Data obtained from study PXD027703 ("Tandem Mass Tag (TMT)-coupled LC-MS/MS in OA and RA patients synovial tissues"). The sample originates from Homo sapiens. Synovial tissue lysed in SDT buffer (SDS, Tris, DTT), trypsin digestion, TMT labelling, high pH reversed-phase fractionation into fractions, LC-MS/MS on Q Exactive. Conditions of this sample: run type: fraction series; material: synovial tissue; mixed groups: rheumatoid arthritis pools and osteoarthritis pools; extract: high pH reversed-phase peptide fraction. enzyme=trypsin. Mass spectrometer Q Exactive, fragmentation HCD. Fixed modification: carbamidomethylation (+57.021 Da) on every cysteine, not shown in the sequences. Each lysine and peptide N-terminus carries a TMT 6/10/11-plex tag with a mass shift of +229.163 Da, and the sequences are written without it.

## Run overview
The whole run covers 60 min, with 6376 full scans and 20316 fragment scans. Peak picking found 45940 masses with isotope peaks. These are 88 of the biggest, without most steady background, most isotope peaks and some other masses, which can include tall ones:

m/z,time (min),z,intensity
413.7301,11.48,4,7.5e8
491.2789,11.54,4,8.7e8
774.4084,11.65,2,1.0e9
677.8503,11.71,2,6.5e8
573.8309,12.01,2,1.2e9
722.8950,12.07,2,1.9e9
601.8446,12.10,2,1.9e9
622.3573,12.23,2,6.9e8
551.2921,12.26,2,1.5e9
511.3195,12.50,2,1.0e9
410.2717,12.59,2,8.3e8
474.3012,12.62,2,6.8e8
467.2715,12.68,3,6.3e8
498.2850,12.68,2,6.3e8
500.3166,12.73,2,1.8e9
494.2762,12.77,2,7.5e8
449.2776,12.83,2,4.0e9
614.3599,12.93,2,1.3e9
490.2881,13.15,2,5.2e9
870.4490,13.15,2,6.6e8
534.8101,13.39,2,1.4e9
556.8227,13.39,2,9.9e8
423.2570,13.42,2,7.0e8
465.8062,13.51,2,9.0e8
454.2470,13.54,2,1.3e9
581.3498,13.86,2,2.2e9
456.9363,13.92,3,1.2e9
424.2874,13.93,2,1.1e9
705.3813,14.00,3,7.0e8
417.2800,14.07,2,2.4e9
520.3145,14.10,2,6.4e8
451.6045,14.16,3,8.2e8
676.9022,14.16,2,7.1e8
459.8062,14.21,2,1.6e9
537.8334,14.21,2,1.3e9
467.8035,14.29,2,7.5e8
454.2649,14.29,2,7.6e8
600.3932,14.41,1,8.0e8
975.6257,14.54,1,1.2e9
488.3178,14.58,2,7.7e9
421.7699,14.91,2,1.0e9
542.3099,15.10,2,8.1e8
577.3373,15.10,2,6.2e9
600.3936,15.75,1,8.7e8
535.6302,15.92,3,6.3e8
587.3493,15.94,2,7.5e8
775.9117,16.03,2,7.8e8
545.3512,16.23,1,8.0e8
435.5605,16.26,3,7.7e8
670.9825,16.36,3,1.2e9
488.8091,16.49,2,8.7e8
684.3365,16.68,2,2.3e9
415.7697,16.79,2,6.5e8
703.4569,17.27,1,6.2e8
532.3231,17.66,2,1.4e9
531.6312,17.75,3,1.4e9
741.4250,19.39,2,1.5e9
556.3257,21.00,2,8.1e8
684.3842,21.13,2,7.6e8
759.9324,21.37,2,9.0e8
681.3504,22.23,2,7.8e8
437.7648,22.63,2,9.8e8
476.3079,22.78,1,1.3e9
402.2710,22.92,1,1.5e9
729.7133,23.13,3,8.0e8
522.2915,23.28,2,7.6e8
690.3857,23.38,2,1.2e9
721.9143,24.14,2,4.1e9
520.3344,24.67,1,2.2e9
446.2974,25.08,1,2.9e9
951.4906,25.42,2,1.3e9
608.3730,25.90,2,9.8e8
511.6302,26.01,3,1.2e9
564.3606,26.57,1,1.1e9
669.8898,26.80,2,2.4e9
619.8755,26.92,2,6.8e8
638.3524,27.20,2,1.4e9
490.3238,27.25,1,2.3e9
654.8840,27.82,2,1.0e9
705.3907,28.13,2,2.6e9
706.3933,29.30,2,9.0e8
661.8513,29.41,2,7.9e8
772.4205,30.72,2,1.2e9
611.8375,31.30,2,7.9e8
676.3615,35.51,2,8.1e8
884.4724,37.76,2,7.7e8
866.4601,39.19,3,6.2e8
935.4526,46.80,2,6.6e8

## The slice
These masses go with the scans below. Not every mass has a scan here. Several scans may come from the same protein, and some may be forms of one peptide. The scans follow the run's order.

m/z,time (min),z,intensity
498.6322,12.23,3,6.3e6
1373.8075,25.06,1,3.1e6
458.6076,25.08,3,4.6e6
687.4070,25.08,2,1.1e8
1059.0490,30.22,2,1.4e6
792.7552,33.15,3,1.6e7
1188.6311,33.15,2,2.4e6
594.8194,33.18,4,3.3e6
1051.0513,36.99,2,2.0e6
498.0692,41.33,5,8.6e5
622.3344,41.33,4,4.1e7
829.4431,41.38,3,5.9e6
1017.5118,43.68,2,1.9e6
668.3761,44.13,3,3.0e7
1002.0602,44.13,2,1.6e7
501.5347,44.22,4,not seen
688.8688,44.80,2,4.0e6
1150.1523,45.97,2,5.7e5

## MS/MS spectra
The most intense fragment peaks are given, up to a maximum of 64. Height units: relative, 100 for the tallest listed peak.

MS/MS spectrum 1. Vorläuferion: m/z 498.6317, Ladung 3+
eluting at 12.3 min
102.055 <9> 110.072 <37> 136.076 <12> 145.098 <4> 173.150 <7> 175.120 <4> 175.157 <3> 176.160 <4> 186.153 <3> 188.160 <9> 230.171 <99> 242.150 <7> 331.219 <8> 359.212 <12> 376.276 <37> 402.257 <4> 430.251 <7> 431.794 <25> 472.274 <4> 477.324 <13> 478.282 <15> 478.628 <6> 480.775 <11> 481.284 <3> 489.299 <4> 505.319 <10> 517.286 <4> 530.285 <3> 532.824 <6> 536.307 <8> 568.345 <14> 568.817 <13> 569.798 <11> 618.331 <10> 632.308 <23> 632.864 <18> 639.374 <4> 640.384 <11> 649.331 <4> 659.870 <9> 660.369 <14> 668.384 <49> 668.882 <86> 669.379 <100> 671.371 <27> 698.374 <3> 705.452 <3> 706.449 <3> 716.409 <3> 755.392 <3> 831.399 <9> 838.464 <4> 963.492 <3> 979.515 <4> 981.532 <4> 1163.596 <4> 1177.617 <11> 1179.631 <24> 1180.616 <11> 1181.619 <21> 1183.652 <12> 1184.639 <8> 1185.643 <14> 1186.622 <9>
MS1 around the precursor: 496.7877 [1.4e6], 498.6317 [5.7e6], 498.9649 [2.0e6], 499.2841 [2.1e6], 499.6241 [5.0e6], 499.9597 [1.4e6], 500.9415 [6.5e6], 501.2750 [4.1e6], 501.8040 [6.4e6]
ID: EASDKEK
Posterior probability: 0.99
Marked peaks: {"376.276": "y_1", "505.319": "y_2", "431.794": "y_3++", "489.299": "y_4++", "532.824": "y_5++", "568.345": "y_6++", "359.212": "b_1", "430.251": "b_2", "517.286": "b_3", "632.308": "b_4", "331.219": "a_1", "402.257": "a_2", "102.055": "immonium E", "230.171": "cleaved tag"}

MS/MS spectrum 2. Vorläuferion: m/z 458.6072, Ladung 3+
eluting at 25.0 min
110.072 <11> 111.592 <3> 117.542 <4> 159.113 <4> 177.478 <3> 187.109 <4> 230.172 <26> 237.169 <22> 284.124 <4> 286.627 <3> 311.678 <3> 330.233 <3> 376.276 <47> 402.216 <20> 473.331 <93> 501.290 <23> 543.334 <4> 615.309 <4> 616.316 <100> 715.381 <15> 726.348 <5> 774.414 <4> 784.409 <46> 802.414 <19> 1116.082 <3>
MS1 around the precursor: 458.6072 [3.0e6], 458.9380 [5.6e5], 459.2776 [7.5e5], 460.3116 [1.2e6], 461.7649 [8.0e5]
ID: GDVDVSVPK
Posterior probability: 0.99
Marked peaks: {"376.276": "y_1", "473.331": "y_2", "237.169": "y_2++", "402.216": "b_2", "501.290": "b_3", "616.316": "b_4", "715.381": "b_5", "802.414": "b_6", "784.409": "b_6-H2O", "159.113": "int(VS-CO)", "187.109": "int(VS)", "230.172": "cleaved tag"}

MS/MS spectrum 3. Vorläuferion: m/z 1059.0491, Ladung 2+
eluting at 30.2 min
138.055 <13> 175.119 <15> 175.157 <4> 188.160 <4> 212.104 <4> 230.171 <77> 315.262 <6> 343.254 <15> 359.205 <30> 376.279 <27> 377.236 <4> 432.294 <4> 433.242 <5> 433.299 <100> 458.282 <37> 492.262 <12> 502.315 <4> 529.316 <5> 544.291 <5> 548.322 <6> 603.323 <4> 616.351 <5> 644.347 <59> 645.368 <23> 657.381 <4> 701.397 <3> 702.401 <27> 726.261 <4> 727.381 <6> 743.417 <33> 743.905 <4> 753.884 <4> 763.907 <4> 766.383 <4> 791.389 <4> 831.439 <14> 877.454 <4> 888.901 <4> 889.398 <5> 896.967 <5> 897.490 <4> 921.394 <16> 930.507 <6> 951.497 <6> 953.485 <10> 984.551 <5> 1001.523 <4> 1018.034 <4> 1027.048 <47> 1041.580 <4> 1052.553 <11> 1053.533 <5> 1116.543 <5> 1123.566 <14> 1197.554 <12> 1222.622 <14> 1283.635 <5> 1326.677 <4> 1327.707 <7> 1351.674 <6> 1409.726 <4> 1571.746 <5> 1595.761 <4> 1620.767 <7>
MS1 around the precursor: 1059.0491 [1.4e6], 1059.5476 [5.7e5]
ID: LDADM(+15.99)PEVAVEGPN(+0.98)GK
Posterior probability: 0.98
Marked peaks: {"376.279": "y_1", "433.299": "y_2", "548.322": "y_3", "645.368": "y_4", "702.401": "y_5", "831.439": "y_6", "930.507": "y_7", "343.254": "b_1", "458.282": "b_2", "529.316": "b_3", "644.347": "b_4", "791.389": "b_5", "1116.543": "b_8", "492.262": "y_8-H2O++", "1571.746": "y_13-NH3", "727.381": "b_5-CH4SO", "1052.553": "b_8-CH4SO", "315.262": "a_1", "616.351": "a_4", "1027.048": "prec-CH4SO++", "230.171": "cleaved tag"}

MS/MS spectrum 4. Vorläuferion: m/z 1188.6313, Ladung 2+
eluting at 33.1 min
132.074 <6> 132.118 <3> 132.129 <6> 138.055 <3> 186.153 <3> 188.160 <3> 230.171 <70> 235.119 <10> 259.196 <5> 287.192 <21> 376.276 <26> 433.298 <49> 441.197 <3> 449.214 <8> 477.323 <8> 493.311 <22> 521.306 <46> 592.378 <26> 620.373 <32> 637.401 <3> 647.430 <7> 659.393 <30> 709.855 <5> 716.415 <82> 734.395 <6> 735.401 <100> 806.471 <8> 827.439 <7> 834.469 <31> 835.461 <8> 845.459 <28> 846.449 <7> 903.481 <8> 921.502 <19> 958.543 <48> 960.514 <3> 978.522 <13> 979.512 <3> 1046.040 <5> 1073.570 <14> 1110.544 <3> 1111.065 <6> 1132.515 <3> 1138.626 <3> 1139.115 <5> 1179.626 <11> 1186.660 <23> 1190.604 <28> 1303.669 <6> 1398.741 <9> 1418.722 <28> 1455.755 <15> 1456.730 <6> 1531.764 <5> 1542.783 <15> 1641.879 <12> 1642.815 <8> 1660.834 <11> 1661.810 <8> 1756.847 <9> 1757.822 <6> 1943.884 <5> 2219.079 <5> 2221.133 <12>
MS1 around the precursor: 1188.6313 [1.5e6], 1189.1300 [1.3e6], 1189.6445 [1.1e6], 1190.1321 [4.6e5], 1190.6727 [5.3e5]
ID: GPHVDVSGPDIDIEGPEGK
Posterior probability: 0.99
Marked peaks: {"376.276": "y_1", "433.298": "y_2", "659.393": "y_4", "716.415": "y_5", "845.459": "y_6", "958.543": "y_7", "1073.570": "y_8", "1186.660": "y_9", "1398.741": "y_11", "1455.755": "y_12", "1542.783": "y_13", "287.192": "b_1", "521.306": "b_3", "620.373": "b_4", "735.401": "b_5", "834.469": "b_6", "921.502": "b_7", "978.522": "b_8", "1190.604": "b_10", "1418.722": "b_12", "709.855": "b_12++", "1660.834": "b_14", "960.514": "b_8-H2O", "259.196": "a_1", "493.311": "a_3", "592.378": "a_4", "806.471": "a_6", "1179.626": "prec-H2O++", "235.119": "int(PH)", "441.197": "int(PDID)", "449.214": "int(PHVD)", "230.171": "cleaved tag"}

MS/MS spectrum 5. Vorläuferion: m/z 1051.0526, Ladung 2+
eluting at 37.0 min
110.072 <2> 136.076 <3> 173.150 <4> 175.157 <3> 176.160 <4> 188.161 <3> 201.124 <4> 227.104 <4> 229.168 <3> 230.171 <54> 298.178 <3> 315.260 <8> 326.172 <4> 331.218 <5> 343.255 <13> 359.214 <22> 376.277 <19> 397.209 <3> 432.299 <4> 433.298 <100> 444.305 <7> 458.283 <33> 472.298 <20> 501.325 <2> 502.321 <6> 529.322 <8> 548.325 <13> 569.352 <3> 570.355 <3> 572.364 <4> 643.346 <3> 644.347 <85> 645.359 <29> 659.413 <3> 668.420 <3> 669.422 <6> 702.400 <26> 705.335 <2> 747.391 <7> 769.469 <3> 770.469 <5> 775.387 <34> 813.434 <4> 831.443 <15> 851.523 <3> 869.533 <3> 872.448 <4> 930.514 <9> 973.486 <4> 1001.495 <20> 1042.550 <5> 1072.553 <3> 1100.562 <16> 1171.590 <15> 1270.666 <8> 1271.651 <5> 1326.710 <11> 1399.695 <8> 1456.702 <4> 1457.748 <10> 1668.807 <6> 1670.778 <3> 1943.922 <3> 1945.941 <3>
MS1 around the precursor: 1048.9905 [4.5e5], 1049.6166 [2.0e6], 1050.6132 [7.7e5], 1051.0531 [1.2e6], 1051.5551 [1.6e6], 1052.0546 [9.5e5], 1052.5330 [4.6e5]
Relative to scan 3, this peptide measures about 15.99 Da lighter. Shared peaks include that scan's b_3, b_4, y_1, y_2, y_3, y_5, y_6 and y_7. Shifted by that mass: scan 3's b_5 to 775.387, b_8 to 1100.562.
ID: LDADMPEVAVEGPN(+0.98)GK
Posterior probability: 0.99
Marked peaks: {"376.277": "y_1", "433.298": "y_2", "548.325": "y_3", "702.400": "y_5", "831.443": "y_6", "930.514": "y_7", "1326.710": "y_11", "1457.748": "y_12", "343.255": "b_1", "458.283": "b_2", "529.322": "b_3", "644.347": "b_4", "775.387": "b_5", "872.448": "b_6", "1001.495": "b_7", "1100.562": "b_8", "1171.590": "b_9", "1270.666": "b_10", "1399.695": "b_11", "1456.702": "b_12", "1668.807": "b_14", "813.434": "y_6-H2O", "315.260": "a_1", "501.325": "a_3", "747.391": "a_5", "973.486": "a_7", "1072.553": "a_8", "1042.550": "prec-NH3++", "227.104": "int(PE)", "326.172": "int(PEV)", "397.209": "int(PEVA)", "230.171": "cleaved tag"}

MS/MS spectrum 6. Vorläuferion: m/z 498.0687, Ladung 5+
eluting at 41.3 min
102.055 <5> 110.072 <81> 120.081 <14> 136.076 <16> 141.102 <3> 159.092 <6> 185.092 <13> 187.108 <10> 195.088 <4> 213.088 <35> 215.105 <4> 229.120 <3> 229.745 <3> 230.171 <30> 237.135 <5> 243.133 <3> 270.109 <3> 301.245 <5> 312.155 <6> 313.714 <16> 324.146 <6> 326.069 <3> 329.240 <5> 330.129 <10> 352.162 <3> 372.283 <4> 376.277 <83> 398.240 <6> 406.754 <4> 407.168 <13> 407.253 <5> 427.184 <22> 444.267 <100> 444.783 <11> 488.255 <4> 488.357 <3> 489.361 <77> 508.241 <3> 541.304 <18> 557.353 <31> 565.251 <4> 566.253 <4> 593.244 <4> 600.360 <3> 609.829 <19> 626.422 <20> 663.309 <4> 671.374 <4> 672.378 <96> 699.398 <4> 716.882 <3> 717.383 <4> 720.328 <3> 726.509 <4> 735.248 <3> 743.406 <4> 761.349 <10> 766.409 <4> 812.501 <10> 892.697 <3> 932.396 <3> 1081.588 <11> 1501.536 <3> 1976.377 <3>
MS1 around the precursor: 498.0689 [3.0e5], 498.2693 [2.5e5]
ID: VDIDAPDVDVHGPDWHLK
Posterior probability: 0.99
Marked peaks: {"376.277": "y_1", "489.361": "y_2", "626.422": "y_3", "313.714": "y_3++", "812.501": "y_4", "406.754": "y_4++", "541.304": "y_7++", "609.829": "y_8++", "716.882": "y_10++", "766.409": "y_11++", "329.240": "b_1", "444.267": "b_2", "557.353": "b_3", "672.378": "b_4", "398.240": "y_4-NH3++", "301.245": "a_1", "185.092": "int(PD-CO)", "187.108": "int(DV-CO)", "195.088": "int(HG)", "213.088": "int(PD)", "215.105": "int(DV)", "229.120": "int(DI)", "237.135": "int(VH)", "270.109": "int(GPD)", "312.155": "int(PDV)", "324.146": "int(WH)", "330.129": "int(DVD)", "352.162": "int(DVH)", "407.168": "int(HGPD)", "427.184": "int(PDVD)", "663.309": "int(PDVDVH)", "110.072": "immonium H", "159.092": "immonium W", "230.171": "cleaved tag", "717.383": "y_10++ iso1"}

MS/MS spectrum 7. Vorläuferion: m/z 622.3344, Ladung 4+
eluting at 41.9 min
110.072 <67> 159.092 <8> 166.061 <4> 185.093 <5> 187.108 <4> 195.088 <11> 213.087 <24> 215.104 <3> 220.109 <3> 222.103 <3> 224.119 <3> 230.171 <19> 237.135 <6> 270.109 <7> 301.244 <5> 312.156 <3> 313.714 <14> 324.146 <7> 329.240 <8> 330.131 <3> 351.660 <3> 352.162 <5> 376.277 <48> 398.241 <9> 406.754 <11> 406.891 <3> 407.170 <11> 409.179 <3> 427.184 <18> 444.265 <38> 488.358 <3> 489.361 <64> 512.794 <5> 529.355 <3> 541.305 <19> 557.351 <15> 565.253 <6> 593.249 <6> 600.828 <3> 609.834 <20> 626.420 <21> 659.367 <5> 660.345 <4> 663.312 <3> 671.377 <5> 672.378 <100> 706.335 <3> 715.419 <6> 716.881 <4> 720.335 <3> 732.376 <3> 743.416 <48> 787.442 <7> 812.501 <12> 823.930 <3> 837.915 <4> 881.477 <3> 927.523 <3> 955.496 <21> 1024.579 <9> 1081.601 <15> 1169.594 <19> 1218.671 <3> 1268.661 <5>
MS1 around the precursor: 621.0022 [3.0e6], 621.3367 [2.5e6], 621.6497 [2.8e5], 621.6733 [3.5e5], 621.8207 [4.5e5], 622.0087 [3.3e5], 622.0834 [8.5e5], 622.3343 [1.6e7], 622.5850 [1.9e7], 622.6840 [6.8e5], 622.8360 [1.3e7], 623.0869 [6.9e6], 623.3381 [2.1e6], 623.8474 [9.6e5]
The same neutral mass as scan 6, in a different charge state. Shared peaks include scan 6's y_2, y_3, y_3++, y_4, y_4++, y_7++, y_8++ and y_10++.
ID: VDIDAPDVDVHGPDWHLK
Posterior probability: 0.99
Marked peaks: {"376.277": "y_1", "489.361": "y_2", "626.420": "y_3", "313.714": "y_3++", "812.501": "y_4", "406.754": "y_4++", "927.523": "y_5", "1024.579": "y_6", "512.794": "y_6++", "1081.601": "y_7", "541.305": "y_7++", "1218.671": "y_8", "609.834": "y_8++", "406.891": "y_8+++", "659.367": "y_9++", "716.881": "y_10++", "823.930": "y_12++", "329.240": "b_1", "444.265": "b_2", "557.351": "b_3", "672.378": "b_4", "743.416": "b_5", "955.496": "b_7", "1169.594": "b_9", "1268.661": "b_10", "837.915": "b_14++", "398.241": "y_4-NH3++", "600.828": "y_8-H2O++", "301.244": "a_1", "529.355": "a_3", "715.419": "a_5", "185.093": "int(PD-CO)", "187.108": "int(DV-CO)", "195.088": "int(HG)", "213.087": "int(PD)", "215.104": "int(DV)", "237.135": "int(VH)", "270.109": "int(GPD)", "312.156": "int(PDV)", "324.146": "int(WH)", "330.131": "int(DVD)", "352.162": "int(DVH)", "407.170": "int(HGPD)", "427.184": "int(PDVD)", "663.312": "int(PDVDVH)", "110.072": "immonium H", "159.092": "immonium W", "230.171": "cleaved tag"}

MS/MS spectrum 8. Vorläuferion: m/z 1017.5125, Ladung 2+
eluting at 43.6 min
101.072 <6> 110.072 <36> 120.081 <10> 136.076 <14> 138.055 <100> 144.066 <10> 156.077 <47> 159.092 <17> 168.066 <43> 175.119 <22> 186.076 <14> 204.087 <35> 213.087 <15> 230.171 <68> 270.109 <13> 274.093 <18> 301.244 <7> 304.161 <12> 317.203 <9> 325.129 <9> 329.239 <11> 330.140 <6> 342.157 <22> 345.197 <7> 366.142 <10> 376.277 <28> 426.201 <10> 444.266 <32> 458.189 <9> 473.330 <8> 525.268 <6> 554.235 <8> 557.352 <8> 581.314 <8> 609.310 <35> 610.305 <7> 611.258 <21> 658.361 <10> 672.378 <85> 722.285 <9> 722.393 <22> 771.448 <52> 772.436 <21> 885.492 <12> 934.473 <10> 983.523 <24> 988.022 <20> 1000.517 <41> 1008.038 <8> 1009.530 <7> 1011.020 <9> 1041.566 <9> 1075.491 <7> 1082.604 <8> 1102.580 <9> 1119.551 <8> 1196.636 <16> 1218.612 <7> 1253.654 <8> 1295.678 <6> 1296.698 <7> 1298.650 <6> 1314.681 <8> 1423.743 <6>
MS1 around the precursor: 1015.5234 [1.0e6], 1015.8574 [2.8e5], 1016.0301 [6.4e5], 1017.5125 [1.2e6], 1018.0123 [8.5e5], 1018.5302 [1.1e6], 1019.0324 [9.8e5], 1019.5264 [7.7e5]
ID: VDIDVPDVNVQGPDWH
Posterior probability: 0.99
Marked peaks: {"156.077": "y_1", "342.157": "y_2", "554.235": "y_4", "611.258": "y_5", "329.239": "b_1", "444.266": "b_2", "557.352": "b_3", "672.378": "b_4", "771.448": "b_5", "983.523": "b_7", "1082.604": "b_8", "1196.636": "b_9", "722.285": "y_6-NH3", "301.244": "a_1", "270.109": "int(GPD)", "426.201": "int(PDVN)", "525.268": "int(PDVNV)", "101.072": "immonium Q", "110.072": "immonium H", "159.092": "immonium W", "230.171": "cleaved tag"}

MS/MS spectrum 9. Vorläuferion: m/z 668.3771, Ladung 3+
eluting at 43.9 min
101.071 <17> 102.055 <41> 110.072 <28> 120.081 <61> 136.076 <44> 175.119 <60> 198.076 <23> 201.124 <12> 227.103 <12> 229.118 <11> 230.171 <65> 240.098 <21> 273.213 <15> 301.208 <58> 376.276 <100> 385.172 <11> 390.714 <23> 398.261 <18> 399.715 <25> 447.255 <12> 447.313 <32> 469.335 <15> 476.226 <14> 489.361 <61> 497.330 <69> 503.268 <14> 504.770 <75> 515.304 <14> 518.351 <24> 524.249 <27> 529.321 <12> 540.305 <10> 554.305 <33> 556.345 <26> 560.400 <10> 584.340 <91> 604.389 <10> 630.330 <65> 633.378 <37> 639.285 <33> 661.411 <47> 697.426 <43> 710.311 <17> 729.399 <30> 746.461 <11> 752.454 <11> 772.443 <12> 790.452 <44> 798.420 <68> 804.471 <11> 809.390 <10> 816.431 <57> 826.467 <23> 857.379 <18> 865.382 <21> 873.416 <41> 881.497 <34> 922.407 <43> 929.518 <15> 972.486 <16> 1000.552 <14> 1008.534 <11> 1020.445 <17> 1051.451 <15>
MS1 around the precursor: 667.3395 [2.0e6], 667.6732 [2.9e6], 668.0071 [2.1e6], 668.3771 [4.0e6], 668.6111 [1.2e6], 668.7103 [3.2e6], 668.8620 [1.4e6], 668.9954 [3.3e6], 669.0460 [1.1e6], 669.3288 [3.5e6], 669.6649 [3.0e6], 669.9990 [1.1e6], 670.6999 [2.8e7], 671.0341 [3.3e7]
ID: GEVDVSLANVEGDLK
Posterior probability: 0.99
Marked peaks: {"376.276": "y_1", "489.361": "y_2", "604.389": "y_3", "661.411": "y_4", "790.452": "y_5", "515.304": "b_3", "630.330": "b_4", "729.399": "b_5", "816.431": "b_6", "929.518": "b_7", "1000.552": "b_8", "772.443": "y_5-H2O", "798.420": "b_6-H2O", "102.055": "immonium E", "230.171": "cleaved tag"}

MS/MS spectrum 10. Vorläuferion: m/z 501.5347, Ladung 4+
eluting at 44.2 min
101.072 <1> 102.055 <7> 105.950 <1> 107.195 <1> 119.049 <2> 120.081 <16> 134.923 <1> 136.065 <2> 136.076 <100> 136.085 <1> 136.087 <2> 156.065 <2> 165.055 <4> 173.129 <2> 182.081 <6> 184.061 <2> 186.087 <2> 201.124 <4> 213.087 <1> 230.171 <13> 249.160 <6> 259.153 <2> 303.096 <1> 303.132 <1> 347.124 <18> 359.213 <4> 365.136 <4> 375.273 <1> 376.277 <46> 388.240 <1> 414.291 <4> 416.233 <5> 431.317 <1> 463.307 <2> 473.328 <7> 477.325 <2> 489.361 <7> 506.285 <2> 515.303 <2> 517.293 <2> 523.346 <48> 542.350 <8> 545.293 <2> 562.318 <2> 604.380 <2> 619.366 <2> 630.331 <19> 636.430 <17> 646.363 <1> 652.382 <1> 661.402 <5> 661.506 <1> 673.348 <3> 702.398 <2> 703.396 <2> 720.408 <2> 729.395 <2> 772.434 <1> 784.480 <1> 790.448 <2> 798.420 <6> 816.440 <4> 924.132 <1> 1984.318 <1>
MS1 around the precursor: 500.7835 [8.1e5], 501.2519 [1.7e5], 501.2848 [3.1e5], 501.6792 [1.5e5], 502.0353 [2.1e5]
The same neutral mass as scan 9, in a different charge state and at about the same time. Shared peaks include scan 9's b_4, b_5, b_6, y_1, y_2, y_3, y_4 and y_5.
ID: GEVDVSLANVEGDLK
Posterior probability: 0.98
Marked peaks: {"376.277": "y_1", "489.361": "y_2", "604.380": "y_3", "661.402": "y_4", "790.448": "y_5", "416.233": "b_2", "515.303": "b_3", "630.331": "b_4", "729.395": "b_5", "816.440": "b_6", "772.434": "y_5-H2O", "798.420": "b_6-H2O", "388.240": "a_2", "102.055": "immonium E", "230.171": "cleaved tag"}

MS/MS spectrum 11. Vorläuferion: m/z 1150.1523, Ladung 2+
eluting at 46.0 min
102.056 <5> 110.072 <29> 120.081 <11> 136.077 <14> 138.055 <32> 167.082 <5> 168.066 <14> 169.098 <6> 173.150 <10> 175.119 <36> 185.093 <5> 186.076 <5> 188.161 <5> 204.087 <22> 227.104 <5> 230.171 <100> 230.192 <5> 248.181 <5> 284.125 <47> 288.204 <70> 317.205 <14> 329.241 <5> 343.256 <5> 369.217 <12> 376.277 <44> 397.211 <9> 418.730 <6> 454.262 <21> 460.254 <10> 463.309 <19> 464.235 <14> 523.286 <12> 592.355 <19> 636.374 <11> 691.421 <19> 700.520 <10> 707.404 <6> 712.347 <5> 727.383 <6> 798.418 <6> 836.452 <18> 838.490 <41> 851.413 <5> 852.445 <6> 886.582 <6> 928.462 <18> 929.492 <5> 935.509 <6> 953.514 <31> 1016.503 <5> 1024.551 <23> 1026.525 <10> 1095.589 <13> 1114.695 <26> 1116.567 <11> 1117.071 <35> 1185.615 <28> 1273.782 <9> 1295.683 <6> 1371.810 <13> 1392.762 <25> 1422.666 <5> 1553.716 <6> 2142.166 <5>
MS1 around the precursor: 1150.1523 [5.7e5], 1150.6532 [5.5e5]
ID: LKGEIDASVPELEGDLR
Posterior probability: 0.99
Marked peaks: {"175.119": "y_1", "288.204": "y_2", "460.254": "y_4", "1185.615": "y_11", "343.256": "b_1", "700.520": "b_2", "886.582": "b_4", "1114.695": "b_6", "102.056": "immonium E", "230.171": "cleaved tag"}

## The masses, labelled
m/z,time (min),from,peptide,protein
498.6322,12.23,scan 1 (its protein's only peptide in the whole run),EASDKEK,PIP4K2A (or a close relative) (rests on one peptide)
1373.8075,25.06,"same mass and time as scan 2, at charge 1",GDVDVSVPK,AHNAK
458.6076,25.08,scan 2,GDVDVSVPK,AHNAK
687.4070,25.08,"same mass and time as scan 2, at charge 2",GDVDVSVPK,AHNAK
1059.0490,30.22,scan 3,LDADM(+15.99)PEVAVEGPN(+0.98)GK,AHNAK
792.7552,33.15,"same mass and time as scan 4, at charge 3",GPHVDVSGPDIDIEGPEGK,AHNAK
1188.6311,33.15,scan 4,GPHVDVSGPDIDIEGPEGK,AHNAK
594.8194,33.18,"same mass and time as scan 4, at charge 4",GPHVDVSGPDIDIEGPEGK,AHNAK
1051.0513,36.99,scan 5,LDADMPEVAVEGPN(+0.98)GK,AHNAK
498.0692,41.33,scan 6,VDIDAPDVDVHGPDWHLK,AHNAK
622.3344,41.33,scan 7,VDIDAPDVDVHGPDWHLK,AHNAK
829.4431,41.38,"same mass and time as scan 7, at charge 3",VDIDAPDVDVHGPDWHLK,AHNAK
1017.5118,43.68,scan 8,VDIDVPDVNVQGPDWH,AHNAK
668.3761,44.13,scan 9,GEVDVSLANVEGDLK,AHNAK
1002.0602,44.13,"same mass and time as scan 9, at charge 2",GEVDVSLANVEGDLK,AHNAK
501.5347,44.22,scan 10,GEVDVSLANVEGDLK,AHNAK
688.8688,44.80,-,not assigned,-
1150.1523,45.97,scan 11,LKGEIDASVPELEGDLR,AHNAK

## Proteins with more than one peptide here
- Scans 2, 3, 4, 5, 6, 7, 8, 9, 10 and 11: 7 peptides of Neuroblast differentiation-associated protein AHNAK (AHNAK, Q09666). These scans cover residues 731-748, 1211-1219, 1795-1811, 2353-2368, 2417-2435, 2876-2891 and 3235-3249 of its 5890 residues.